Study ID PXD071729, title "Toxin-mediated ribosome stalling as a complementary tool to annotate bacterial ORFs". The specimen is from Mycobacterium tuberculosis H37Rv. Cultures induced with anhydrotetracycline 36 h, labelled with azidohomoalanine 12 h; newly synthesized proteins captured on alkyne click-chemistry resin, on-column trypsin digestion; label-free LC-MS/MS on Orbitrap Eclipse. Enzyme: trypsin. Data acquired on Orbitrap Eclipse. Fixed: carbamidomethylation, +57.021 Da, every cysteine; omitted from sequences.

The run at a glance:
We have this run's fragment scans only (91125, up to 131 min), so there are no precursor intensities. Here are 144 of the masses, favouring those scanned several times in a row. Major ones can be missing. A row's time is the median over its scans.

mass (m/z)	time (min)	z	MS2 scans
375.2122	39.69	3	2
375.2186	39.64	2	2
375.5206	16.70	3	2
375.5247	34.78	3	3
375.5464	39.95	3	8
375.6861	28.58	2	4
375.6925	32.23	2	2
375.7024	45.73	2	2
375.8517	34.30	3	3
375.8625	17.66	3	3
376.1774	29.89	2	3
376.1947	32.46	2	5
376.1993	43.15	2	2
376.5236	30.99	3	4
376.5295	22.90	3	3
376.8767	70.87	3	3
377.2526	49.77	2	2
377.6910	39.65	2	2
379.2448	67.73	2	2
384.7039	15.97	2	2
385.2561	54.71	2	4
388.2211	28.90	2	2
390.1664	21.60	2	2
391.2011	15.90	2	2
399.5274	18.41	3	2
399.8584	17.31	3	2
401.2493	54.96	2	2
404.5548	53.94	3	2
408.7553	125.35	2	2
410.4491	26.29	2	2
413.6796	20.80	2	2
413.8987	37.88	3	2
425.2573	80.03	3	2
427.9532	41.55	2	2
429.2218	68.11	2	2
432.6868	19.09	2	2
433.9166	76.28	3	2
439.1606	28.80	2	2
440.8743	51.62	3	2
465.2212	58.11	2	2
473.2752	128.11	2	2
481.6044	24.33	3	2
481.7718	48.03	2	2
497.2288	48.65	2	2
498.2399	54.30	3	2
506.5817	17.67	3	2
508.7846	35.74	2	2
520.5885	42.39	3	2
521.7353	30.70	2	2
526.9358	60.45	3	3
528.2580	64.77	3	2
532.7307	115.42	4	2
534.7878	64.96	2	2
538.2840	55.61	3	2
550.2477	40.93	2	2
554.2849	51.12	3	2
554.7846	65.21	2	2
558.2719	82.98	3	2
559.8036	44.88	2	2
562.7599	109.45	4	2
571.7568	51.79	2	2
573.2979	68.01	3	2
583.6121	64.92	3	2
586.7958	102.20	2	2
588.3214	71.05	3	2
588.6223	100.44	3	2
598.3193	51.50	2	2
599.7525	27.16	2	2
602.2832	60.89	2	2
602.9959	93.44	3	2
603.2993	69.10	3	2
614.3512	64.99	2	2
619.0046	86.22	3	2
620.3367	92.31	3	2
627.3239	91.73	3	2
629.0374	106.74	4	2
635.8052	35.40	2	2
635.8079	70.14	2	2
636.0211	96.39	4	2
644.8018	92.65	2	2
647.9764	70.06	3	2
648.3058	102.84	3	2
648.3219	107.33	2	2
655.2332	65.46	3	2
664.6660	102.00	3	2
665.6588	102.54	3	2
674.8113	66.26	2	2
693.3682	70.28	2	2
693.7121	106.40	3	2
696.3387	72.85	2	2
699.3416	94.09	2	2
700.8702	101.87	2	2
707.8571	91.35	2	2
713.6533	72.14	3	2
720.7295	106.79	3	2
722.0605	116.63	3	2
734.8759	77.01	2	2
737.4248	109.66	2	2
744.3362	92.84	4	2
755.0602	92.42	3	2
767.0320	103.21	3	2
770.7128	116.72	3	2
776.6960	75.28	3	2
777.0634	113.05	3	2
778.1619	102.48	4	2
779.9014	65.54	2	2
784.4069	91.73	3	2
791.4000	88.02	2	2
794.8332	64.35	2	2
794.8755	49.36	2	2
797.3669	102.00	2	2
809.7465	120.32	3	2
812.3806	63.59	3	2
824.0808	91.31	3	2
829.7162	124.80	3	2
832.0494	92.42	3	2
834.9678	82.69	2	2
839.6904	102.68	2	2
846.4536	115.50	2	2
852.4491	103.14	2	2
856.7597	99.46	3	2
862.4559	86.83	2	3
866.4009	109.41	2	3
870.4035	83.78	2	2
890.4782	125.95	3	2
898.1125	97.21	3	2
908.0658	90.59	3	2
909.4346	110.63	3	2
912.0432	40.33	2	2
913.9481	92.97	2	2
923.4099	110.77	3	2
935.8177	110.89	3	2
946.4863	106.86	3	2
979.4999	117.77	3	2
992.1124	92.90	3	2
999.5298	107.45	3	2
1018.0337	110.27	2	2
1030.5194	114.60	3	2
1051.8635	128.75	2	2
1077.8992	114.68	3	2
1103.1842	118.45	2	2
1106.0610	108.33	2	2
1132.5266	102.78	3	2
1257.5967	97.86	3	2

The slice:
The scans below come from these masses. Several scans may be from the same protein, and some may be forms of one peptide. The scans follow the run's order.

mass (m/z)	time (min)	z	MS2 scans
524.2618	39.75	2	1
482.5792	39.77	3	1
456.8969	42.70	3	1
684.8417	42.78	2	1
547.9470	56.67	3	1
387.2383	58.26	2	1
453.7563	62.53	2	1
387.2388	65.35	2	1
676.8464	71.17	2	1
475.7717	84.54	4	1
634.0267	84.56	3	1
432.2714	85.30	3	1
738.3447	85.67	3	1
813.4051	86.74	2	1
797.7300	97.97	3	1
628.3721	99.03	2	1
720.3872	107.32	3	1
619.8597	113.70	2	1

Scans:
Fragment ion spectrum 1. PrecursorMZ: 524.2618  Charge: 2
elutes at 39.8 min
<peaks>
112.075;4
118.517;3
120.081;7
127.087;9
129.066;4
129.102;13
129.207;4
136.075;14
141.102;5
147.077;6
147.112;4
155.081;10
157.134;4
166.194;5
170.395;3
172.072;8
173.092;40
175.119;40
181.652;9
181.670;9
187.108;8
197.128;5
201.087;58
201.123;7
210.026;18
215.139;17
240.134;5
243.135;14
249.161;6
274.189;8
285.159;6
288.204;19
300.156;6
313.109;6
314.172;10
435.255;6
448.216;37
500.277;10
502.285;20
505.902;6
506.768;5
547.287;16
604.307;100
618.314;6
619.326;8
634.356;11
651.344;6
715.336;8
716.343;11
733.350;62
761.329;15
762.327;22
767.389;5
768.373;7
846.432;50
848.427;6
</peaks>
Best candidate: unassigned

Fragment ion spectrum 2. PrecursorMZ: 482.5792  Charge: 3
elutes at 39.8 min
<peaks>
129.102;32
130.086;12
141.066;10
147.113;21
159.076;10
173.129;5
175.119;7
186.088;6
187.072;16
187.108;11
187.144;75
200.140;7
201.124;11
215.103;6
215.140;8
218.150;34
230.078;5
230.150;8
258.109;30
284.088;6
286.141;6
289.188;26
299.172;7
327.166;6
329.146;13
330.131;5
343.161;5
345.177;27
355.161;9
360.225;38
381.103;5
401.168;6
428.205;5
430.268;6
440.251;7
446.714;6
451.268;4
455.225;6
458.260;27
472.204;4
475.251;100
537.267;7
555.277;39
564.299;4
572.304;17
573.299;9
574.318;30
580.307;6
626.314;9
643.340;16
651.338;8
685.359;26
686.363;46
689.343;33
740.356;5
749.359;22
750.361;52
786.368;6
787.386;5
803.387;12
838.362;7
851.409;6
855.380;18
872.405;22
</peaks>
Best candidate: KTDLNANDVDAAAK
Confidence: 0.99
Annotated peaks: 129.102 [y1-H2O] | 130.086 [y1-NH3] | 147.113 [y1] | 159.076 [int(DA-CO)] | 186.088 [int(NA)] | 187.072 [int(DA)] | 187.108 [int(DV-CO)] | 200.140 [y2-H2O] | 201.124 [y2-NH3] | 215.103 [int(DV)] | 218.150 [y2] | 230.078 [int(ND)] | 230.150 [b2] | 258.109 [int(DAA)] | 286.141 [int(VDA)] | 289.188 [y3] | 299.172 [int(LNA)] | 327.166 [b3-H2O] | 329.146 [int(NDV)] | 330.131 [int(DVD)] | 343.161 [int(DLN)] | 345.177 [b3] | 360.225 [y4] | 401.168 [int(DVDA)] | 430.268 [a4] | 440.251 [b4-H2O] | 458.260 [b4] | 475.251 [y5] | 555.277 [b5-NH3] | 572.304 [b5] | 574.318 [y6] | 626.314 [b6-NH3] | 643.340 [b6] | 689.343 [y7] | 740.356 [b7-NH3] | 786.368 [y8-NH3] | 803.387 [y8] | 855.380 [b8-NH3] | 872.405 [b8]

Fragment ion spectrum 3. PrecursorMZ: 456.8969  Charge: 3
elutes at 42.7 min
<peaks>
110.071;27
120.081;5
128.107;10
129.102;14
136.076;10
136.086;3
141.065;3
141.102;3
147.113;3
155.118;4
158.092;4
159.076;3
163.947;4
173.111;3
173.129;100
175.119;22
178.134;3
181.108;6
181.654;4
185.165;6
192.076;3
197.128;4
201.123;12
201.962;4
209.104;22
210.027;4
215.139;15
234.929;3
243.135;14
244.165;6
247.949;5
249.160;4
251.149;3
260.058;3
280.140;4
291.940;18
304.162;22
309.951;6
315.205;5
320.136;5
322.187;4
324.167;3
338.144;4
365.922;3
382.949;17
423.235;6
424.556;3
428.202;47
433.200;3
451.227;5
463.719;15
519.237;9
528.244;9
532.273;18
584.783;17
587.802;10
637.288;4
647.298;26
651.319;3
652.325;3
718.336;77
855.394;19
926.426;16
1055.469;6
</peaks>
Best candidate: TVLEAHADVEER
Confidence: 0.99
Annotated peaks: 110.071 [immonium H] | 158.092 [y1-NH3] | 173.129 [a2] | 175.119 [y1] | 181.108 [int(AH-CO)] | 201.123 [b2] | 209.104 [int(AH)] | 215.139 [int(LE-CO)] | 243.135 [int(LE)] | 280.140 [int(AHA)] | 304.162 [y2] | 320.136 [int(EAH-H2O)] | 338.144 [int(EAH)] | 428.202 [y7^2] | 433.200 [y3] | 451.227 [int(LEAH)] | 463.719 [y8^2] | 519.237 [y9-H2O^2] | 528.244 [y9^2] | 532.273 [y4] | 584.783 [y10^2] | 647.298 [y5] | 718.336 [y6] | 855.394 [y7] | 926.426 [y8] | 1055.469 [y9]

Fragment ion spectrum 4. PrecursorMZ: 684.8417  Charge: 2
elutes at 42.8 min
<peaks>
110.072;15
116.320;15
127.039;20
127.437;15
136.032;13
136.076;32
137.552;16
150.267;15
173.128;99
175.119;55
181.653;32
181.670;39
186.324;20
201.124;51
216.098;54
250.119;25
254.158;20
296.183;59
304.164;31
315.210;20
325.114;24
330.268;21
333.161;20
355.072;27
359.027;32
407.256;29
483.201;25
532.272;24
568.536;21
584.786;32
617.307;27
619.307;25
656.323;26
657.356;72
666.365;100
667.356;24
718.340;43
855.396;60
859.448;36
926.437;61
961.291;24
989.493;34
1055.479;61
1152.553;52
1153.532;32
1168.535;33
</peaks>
The same neutral mass as scan 3, at another charge and at about the same time. Shared peaks include scan 3's y1, y2, y4, y6, y7, y8, y9 and y10^2.
Best candidate: TVLEAHADVEER
Confidence: 0.99
Annotated peaks: 110.072 [immonium H] | 173.128 [a2] | 175.119 [y1] | 201.124 [b2] | 304.164 [y2] | 532.272 [y4] | 584.786 [y10^2] | 718.340 [y6] | 855.396 [y7] | 926.437 [y8] | 1055.479 [y9]

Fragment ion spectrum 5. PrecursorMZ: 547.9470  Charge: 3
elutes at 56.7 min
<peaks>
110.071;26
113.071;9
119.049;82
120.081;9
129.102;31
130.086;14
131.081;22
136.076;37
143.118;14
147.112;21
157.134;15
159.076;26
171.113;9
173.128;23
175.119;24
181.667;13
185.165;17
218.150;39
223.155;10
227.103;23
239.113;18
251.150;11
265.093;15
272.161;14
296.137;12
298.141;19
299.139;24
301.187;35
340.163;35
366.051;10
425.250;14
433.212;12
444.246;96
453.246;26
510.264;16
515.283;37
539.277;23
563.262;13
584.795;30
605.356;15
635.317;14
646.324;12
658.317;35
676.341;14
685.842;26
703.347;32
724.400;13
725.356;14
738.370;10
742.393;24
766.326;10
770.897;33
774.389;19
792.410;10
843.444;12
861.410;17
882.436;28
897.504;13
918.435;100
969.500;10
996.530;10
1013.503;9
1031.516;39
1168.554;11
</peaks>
Best candidate: TGITTHIGSAGMAPEAK
Confidence: 0.99
Annotated peaks: 110.071 [immonium H] | 129.102 [y1-H2O] | 130.086 [y1-NH3] | 131.081 [a2] | 143.118 [int(GI-CO)] | 147.112 [y1] | 159.076 [b2] | 171.113 [int(GI)] | 218.150 [y2] | 223.155 [int(HI-CO)] | 227.103 [int(PE)] | 239.113 [int(TH)] | 251.150 [int(HI)] | 272.161 [b3] | 298.141 [int(APE)] | 340.163 [int(TTH)] | 444.246 [y4] | 453.246 [int(ITTH)] | 515.283 [y5] | 584.795 [y12^2] | 635.317 [y13^2] | 646.324 [y6] | 685.842 [y14^2] | 703.347 [y7] | 724.400 [b7] | 742.393 [y15^2] | 770.897 [y16^2] | 774.389 [y8] | 861.410 [y9] | 918.435 [y10] | 1013.503 [y11-H2O] | 1031.516 [y11]

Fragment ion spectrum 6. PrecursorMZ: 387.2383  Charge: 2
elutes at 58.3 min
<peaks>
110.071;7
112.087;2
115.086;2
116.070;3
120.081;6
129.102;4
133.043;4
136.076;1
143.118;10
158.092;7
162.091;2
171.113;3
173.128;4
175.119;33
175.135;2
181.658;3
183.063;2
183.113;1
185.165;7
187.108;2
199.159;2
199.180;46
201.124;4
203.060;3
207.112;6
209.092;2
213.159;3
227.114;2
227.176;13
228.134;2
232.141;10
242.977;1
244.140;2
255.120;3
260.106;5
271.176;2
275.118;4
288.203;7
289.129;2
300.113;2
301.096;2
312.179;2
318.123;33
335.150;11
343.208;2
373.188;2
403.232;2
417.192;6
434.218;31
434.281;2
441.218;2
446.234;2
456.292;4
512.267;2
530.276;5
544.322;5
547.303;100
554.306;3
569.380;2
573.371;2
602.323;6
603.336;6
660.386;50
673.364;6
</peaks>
Best candidate: LIGMALR
Confidence: 0.55
Annotated peaks: 112.087 [immonium R-NH3] | 143.118 [int(IG-CO)] | 158.092 [y1-NH3] | 171.113 [int(IG)] | 175.119 [y1] | 199.180 [a2] | 227.176 [b2] | 260.106 [int(GMA)] | 271.176 [y2-NH3] | 288.203 [y2] | 373.188 [int(IGMA)] | 530.276 [y5-NH3] | 547.303 [y5] | 660.386 [y6]

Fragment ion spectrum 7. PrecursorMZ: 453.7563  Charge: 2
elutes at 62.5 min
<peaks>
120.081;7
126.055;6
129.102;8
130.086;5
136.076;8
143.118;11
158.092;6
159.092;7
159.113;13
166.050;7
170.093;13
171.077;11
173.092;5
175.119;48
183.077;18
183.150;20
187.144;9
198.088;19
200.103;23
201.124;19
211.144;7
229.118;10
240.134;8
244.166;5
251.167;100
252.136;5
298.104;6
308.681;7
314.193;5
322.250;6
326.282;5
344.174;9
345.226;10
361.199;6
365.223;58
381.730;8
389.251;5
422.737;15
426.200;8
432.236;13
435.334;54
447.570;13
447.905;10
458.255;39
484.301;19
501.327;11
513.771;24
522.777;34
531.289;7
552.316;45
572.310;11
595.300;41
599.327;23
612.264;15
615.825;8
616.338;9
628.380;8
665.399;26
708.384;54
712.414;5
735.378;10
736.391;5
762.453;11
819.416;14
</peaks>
Best candidate: GSPLYTLR
Confidence: 0.90
Annotated peaks: 136.076 [immonium Y] | 158.092 [y1-NH3] | 175.119 [y1] | 381.730 [y6^2] | 389.251 [y3] | 552.316 [y4] | 665.399 [y5] | 762.453 [y6]

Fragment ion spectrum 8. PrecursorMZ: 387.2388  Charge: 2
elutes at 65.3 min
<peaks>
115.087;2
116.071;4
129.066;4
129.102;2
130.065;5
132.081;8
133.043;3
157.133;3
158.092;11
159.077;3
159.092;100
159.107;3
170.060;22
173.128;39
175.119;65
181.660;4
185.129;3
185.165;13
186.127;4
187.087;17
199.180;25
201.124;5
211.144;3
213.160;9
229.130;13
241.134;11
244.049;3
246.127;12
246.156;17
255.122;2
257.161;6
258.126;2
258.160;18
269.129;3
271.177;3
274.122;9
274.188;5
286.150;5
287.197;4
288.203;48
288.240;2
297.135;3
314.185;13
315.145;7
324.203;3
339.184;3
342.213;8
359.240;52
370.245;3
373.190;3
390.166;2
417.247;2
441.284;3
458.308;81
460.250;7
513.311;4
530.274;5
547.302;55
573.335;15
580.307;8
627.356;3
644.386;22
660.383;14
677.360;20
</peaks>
Best candidate: LIGMALR
Confidence: 0.85
Annotated peaks: 158.092 [y1-NH3] | 175.119 [y1] | 199.180 [a2] | 271.177 [y2-NH3] | 288.203 [y2] | 342.213 [y3-NH3] | 359.240 [y3] | 373.190 [int(IGMA)] | 530.274 [y5-NH3] | 547.302 [y5] | 660.383 [y6]

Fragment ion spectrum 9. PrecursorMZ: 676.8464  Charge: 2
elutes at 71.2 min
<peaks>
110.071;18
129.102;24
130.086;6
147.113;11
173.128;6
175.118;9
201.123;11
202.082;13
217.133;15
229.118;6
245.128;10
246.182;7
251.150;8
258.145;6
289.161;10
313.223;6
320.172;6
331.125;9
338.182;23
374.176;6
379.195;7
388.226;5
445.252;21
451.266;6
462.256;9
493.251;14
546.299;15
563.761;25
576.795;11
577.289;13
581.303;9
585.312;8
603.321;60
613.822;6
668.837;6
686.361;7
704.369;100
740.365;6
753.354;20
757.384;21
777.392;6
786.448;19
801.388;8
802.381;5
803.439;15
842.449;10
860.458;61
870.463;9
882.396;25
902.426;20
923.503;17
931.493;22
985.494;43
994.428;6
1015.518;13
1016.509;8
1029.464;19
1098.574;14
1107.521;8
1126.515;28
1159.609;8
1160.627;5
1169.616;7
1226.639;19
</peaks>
Best candidate: SLHLTYGEFSAK
Confidence: 0.99
Annotated peaks: 110.071 [immonium H] | 129.102 [y1-H2O] | 130.086 [y1-NH3] | 147.113 [y1] | 173.128 [a2] | 201.123 [b2] | 320.172 [b3-H2O] | 338.182 [b3] | 451.266 [b4] | 576.795 [y10^2] | 581.303 [y5] | 801.388 [y7] | 902.426 [y8] | 1015.518 [y9]
Further peaks fit a co-eluting peptide: KLASENNIDLAGVTGTGVGGR [z=3] - 175.118 [y1] | 289.161 [y3] | 313.223 [b3] | 445.252 [y5] | 546.299 [y6] | 603.321 [y7] | 704.369 [y8] | 757.384 [b7] | 803.439 [y9] | 860.458 [y10] | 870.463 [b8] | 931.493 [y11] | 985.494 [b9] | 1098.574 [b10] | 1159.609 [y13] | 1169.616 [b11] | 1226.639 [b12]

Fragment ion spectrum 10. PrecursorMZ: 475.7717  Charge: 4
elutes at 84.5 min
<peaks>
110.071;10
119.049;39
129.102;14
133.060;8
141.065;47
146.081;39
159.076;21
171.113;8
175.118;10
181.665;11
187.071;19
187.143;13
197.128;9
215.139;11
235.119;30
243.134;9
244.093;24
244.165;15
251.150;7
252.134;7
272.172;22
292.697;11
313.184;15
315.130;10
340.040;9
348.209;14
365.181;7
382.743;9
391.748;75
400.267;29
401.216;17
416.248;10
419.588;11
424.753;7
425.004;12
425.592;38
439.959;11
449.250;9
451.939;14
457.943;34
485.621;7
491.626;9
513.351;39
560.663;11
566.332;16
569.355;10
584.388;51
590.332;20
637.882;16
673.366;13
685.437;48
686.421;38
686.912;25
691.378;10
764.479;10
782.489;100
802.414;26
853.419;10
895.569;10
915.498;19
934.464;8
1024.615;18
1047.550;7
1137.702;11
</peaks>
Best candidate: ADQLTPHLEIPTAIKPR
Confidence: 0.99
Annotated peaks: 110.071 [immonium H] | 159.076 [a2] | 175.118 [y1] | 187.071 [b2] | 187.143 [int(LT-CO)] | 197.128 [int(LT-H2O)] | 215.139 [int(LT)] | 235.119 [int(PH)] | 243.134 [int(LE)] | 244.093 [int(DQ)] | 251.150 [int(HL)] | 272.172 [y2] | 292.697 [y5^2] | 315.130 [b3] | 382.743 [y7-H2O^2] | 391.748 [y7^2] | 400.267 [y3] | 425.592 [y11^3] | 449.250 [int(LTPH)] | 457.943 [y12^3] | 491.626 [y13^3] | 513.351 [y4] | 569.355 [y10^2] | 584.388 [y5] | 590.332 [int(PHLEI)] | 637.882 [y11^2] | 685.437 [y6] | 764.479 [y7-H2O] | 782.489 [y7] | 895.569 [y8] | 1024.615 [y9] | 1137.702 [y10]

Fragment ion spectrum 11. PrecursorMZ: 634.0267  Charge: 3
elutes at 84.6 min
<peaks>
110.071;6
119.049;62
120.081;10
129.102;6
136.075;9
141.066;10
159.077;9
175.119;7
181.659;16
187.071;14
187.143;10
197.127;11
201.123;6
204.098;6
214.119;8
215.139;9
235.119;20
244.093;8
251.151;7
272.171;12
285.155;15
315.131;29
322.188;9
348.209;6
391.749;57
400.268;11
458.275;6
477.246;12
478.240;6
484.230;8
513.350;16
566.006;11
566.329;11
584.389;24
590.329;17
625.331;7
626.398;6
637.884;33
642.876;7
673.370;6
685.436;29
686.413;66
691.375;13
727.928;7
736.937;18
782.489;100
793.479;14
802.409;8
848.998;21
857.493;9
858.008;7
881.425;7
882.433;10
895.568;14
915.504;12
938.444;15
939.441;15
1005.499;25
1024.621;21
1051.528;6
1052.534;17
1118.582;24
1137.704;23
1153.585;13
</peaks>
Same neutral mass as scan 10, at another charge and at about the same time. Shared peaks include that scan's y5, y6, y7, y7^2, y8, y9, y10 and y11^2.
Best candidate: ADQLTPHLEIPTAIKPR
Confidence: 0.99
Annotated peaks: 110.071 [immonium H] | 159.077 [a2] | 175.119 [y1] | 187.071 [b2] | 187.143 [int(LT-CO)] | 197.127 [int(LT-H2O)] | 215.139 [int(LT)] | 235.119 [int(PH)] | 244.093 [int(DQ)] | 251.151 [int(HL)] | 272.171 [y2] | 315.131 [b3] | 391.749 [y7^2] | 400.268 [y3] | 477.246 [int(PHLE)] | 513.350 [y4] | 584.389 [y5] | 590.329 [int(PHLEI)] | 637.884 [y11^2] | 685.436 [y6] | 686.413 [y12^2] | 727.928 [y13-H2O^2] | 736.937 [y13^2] | 782.489 [y7] | 793.479 [y14^2] | 848.998 [y15-NH3^2] | 857.493 [y15^2] | 895.568 [y8] | 1005.499 [b9] | 1024.621 [y9] | 1118.582 [b10] | 1137.704 [y10]

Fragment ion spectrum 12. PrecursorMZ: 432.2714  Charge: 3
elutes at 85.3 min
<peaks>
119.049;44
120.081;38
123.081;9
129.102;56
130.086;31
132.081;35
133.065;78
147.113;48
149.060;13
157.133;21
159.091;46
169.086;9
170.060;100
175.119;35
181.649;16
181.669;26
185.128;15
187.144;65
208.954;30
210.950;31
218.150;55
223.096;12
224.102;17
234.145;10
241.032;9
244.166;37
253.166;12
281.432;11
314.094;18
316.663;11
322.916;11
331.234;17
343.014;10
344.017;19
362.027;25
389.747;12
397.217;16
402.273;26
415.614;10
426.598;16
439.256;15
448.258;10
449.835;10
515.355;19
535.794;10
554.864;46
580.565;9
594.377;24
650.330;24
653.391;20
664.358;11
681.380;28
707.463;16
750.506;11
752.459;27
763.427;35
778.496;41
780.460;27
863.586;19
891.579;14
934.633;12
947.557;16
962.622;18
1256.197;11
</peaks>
Best candidate: WLRPGAVIAIAK
Confidence: 0.99
Annotated peaks: 129.102 [y1-H2O] | 130.086 [y1-NH3] | 147.113 [y1] | 159.091 [immonium W] | 218.150 [y2] | 331.234 [y3] | 402.273 [y4] | 426.598 [precursor-NH3^3] | 515.355 [y5] | 554.864 [y11^2] | 653.391 [a6] | 664.358 [b6-NH3] | 681.380 [b6] | 752.459 [a7] | 763.427 [b7-NH3] | 780.460 [b7]

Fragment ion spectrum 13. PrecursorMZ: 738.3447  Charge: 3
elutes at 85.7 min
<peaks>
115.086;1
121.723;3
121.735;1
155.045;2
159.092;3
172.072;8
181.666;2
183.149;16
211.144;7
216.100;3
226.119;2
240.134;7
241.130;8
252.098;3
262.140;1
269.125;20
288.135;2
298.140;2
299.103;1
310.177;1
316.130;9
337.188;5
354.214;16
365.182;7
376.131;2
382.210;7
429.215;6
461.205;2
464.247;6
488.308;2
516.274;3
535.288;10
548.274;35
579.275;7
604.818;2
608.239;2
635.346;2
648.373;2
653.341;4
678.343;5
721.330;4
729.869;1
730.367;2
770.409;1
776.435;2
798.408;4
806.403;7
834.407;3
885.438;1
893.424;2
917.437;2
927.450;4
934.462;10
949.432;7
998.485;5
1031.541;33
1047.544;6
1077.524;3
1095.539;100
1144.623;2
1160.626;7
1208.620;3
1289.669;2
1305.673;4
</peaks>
Best candidate: SQCPFSTADSENLQIPQYK
Confidence: 0.90
Annotated peaks: 216.100 [b2] | 310.177 [y2] | 376.131 [b3] | 535.288 [y4] | 648.373 [y5] | 776.435 [y6]
Further peaks fit a co-eluting peptide: GNPLPAEYM[Oxidation]LLDK [z=2] - 172.072 [b2] | 262.140 [y2] | 269.125 [b3] | 382.210 [b4] | 488.308 [y4] | 635.346 [y5] | 798.408 [y6] | 927.450 [y7] | 998.485 [y8] | 1095.539 [y9] | 1208.620 [y10] | 1305.673 [y11]

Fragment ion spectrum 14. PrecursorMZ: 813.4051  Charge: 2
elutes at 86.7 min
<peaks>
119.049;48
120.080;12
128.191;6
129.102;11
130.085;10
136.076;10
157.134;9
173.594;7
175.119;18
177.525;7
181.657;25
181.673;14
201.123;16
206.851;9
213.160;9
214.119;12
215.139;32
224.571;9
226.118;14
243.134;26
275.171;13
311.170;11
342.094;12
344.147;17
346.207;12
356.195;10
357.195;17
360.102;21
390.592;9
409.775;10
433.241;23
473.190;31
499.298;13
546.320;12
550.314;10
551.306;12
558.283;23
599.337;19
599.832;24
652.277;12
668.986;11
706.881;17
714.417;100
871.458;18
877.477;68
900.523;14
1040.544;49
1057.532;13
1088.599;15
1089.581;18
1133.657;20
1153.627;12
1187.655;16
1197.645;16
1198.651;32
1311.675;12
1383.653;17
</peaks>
Best candidate: IEDDLYYPALSAAGK
Confidence: 0.99
Annotated peaks: 129.102 [y1-H2O] | 130.085 [y1-NH3] | 136.076 [immonium Y] | 215.139 [a2] | 243.134 [b2] | 275.171 [y3] | 342.094 [int(EDD-H2O)] | 344.147 [int(DDL)] | 346.207 [y4] | 360.102 [int(EDD)] | 433.241 [y5] | 473.190 [b4] | 546.320 [y6] | 714.417 [y8] | 877.477 [y9] | 1040.544 [y10] | 1153.627 [y11]

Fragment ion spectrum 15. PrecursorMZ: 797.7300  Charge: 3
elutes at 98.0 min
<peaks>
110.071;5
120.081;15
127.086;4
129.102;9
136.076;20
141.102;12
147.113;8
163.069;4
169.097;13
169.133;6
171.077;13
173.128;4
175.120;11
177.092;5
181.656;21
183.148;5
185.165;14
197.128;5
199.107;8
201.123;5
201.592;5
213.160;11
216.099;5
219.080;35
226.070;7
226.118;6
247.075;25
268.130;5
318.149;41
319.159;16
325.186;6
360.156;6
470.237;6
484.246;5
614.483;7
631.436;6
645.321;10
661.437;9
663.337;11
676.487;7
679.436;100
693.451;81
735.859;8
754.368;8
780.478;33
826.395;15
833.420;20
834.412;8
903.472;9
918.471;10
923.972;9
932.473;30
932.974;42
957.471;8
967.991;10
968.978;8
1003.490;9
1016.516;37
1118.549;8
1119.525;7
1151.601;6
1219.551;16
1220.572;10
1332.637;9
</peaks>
Best candidate: DMIPAPTPVHITDAELEELGDK
Confidence: 0.90
Annotated peaks: 110.071 [immonium H] | 129.102 [y1-H2O] | 147.113 [y1] | 219.080 [a2] | 247.075 [b2] | 319.159 [y3] | 360.156 [b3] | 833.420 [y15^2] | 923.972 [y17-NH3^2] | 932.473 [y8] | 967.991 [y18^2] | 1003.490 [y9] | 1016.516 [y19^2] | 1219.551 [y11] | 1332.637 [y12]

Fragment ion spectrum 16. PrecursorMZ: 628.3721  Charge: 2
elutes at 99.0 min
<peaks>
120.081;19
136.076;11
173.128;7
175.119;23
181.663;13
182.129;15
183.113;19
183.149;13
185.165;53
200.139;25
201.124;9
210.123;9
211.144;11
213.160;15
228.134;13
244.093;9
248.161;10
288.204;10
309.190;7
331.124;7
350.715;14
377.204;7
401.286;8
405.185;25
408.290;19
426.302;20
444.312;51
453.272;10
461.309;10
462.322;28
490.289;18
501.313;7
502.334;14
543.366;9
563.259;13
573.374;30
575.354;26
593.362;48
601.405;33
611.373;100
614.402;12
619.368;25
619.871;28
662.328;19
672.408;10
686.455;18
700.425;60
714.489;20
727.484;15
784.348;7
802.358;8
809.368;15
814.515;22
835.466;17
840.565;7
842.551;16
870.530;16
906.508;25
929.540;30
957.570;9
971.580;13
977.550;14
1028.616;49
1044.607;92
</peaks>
Best candidate: QVVDQLATLLR
Confidence: 0.99
Annotated peaks: 175.119 [y1] | 200.139 [a2] | 210.123 [b2-H2O] | 228.134 [b2] | 288.204 [y2] | 309.190 [b3-H2O] | 401.286 [y3] | 502.334 [y4] | 573.374 [y5] | 619.368 [precursor-H2O^2] | 619.871 [precursor-H2O^2 13C] | 686.455 [y6] | 814.515 [y7] | 929.540 [y8] | 1028.616 [y9]
Further peaks fit a co-eluting peptide: LSDDLGGGSLTGLPIIETK [z=3] - 201.124 [b2] | 248.161 [y2] | 377.204 [y3] | 490.289 [y4] | 700.425 [y6] | 802.358 [b9] | 870.530 [y8] | 971.580 [y9]

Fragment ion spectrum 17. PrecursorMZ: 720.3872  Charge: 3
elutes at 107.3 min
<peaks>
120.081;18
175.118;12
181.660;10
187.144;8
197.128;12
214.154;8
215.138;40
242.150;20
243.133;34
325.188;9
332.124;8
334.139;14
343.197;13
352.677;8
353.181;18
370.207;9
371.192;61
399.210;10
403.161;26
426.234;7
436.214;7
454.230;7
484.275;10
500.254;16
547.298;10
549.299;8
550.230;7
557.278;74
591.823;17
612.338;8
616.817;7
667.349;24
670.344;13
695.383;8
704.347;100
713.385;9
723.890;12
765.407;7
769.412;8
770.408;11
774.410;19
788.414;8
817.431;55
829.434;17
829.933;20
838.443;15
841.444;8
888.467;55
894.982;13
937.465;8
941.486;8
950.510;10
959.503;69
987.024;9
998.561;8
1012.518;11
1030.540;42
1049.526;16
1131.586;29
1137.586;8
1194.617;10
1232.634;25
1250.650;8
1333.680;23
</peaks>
Best candidate: LEQLQTLTTTAAALFGTSHR
Confidence: 0.99
Annotated peaks: 120.081 [immonium F] | 175.118 [y1] | 214.154 [int(QL-CO)] | 215.138 [a2] | 242.150 [int(QL)] | 243.133 [b2] | 343.197 [a3] | 352.677 [y6^2] | 353.181 [b3-H2O] | 370.207 [int(QLQ)] | 371.192 [b3] | 399.210 [y3] | 484.275 [b4] | 500.254 [y4] | 557.278 [y5] | 612.338 [b5] | 616.817 [y12^2] | 667.349 [y13^2] | 704.347 [y6] | 713.385 [b6] | 723.890 [y14^2] | 765.407 [y15-H2O^2] | 774.410 [y15^2] | 817.431 [y7] | 829.434 [y16-H2O^2] | 829.933 [y16-NH3^2] | 838.443 [y16^2] | 888.467 [y8] | 894.982 [y17^2] | 941.486 [y9-H2O] | 959.503 [y9] | 1030.540 [y10] | 1131.586 [y11] | 1232.634 [y12] | 1333.680 [y13]

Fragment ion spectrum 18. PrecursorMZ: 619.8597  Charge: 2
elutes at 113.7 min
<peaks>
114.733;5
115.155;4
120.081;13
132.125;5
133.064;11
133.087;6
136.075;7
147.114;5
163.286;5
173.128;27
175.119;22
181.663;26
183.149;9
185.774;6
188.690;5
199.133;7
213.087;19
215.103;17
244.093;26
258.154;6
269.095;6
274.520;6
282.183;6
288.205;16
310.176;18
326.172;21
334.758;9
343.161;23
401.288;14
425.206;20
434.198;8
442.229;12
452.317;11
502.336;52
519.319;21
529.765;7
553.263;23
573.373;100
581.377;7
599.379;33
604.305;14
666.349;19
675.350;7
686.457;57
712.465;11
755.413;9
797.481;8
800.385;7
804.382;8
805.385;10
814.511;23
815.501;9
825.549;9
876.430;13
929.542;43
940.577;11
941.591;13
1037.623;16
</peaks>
Compared with scan 16, this peptide measures about 17.02 Da lighter. Shared peaks include scan 16's y1, y2, y3, y4, y5, y6, y7 and y8.
Best candidate: [Gln->pyro-Glu]-QVVDQLATLLR
Confidence: 0.99
Annotated peaks: 175.119 [y1] | 215.103 [int(VD)] | 244.093 [int(DQ)] | 282.183 [a3] | 288.205 [y2] | 310.176 [b3] | 343.161 [int(VDQ)] | 401.288 [y3] | 425.206 [b4] | 442.229 [int(VVDQ)] | 502.336 [y4] | 553.263 [b5] | 573.373 [y5] | 666.349 [b6] | 686.457 [y6] | 797.481 [y7-NH3] | 814.511 [y7] | 929.542 [y8]

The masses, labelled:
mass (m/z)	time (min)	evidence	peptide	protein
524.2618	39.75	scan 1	not assigned	-
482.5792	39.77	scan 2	KTDLNANDVDAAAK	rplK
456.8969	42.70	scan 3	TVLEAHADVEER	Rv2633c
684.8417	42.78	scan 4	TVLEAHADVEER	Rv2633c
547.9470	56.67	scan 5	TGITTHIGSAGMAPEAK	Possible conserved exported protein (O07236)
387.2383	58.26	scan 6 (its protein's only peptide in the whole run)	LIGMALR (uncertain)	Apolipoprotein N-acyltransferase (A0A654ZMS3), if the peptide is right (rests on one peptide)
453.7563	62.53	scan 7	GSPLYTLR	Rv2633c
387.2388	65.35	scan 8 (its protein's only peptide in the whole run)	LIGMALR	Apolipoprotein N-acyltransferase (A0A654ZMS3) (rests on one peptide)
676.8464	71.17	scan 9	SLHLTYGEFSAK	serC
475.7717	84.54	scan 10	ADQLTPHLEIPTAIKPR	serC
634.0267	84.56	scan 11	ADQLTPHLEIPTAIKPR	serC
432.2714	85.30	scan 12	WLRPGAVIAIAK	Possible conserved exported protein (O07236)
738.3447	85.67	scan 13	SQCPFSTADSENLQIPQYK	Possible conserved exported protein (O07236)
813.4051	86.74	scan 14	IEDDLYYPALSAAGK	Rv2633c
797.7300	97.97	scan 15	DMIPAPTPVHITDAELEELGDK	Rv2633c
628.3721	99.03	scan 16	QVVDQLATLLR	Rv2633c
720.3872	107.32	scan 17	LEQLQTLTTTAAALFGTSHR	serC
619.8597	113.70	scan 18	[Gln->pyro-Glu]-QVVDQLATLLR	Rv2633c

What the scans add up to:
- Scans 3, 4, 7, 14, 15, 16 and 18: 5 peptides of Uncharacterized protein Rv2633c (Rv2633c, P9WL59). These scans cover residues 48-62, 73-83, 100-133 and 143-150 of its 161 residues.
- Scans 5, 12 and 13: 3 peptides of Possible conserved exported protein (Rv0309, O07236). These scans cover residues 71-87, 143-161 and 207-218 of its 218 residues.
- Scans 9, 10, 11 and 17: 3 peptides of Phosphoserine aminotransferase (serC, P9WQ73). These scans cover residues 2-18, 31-50 and 100-111 of its 376 residues.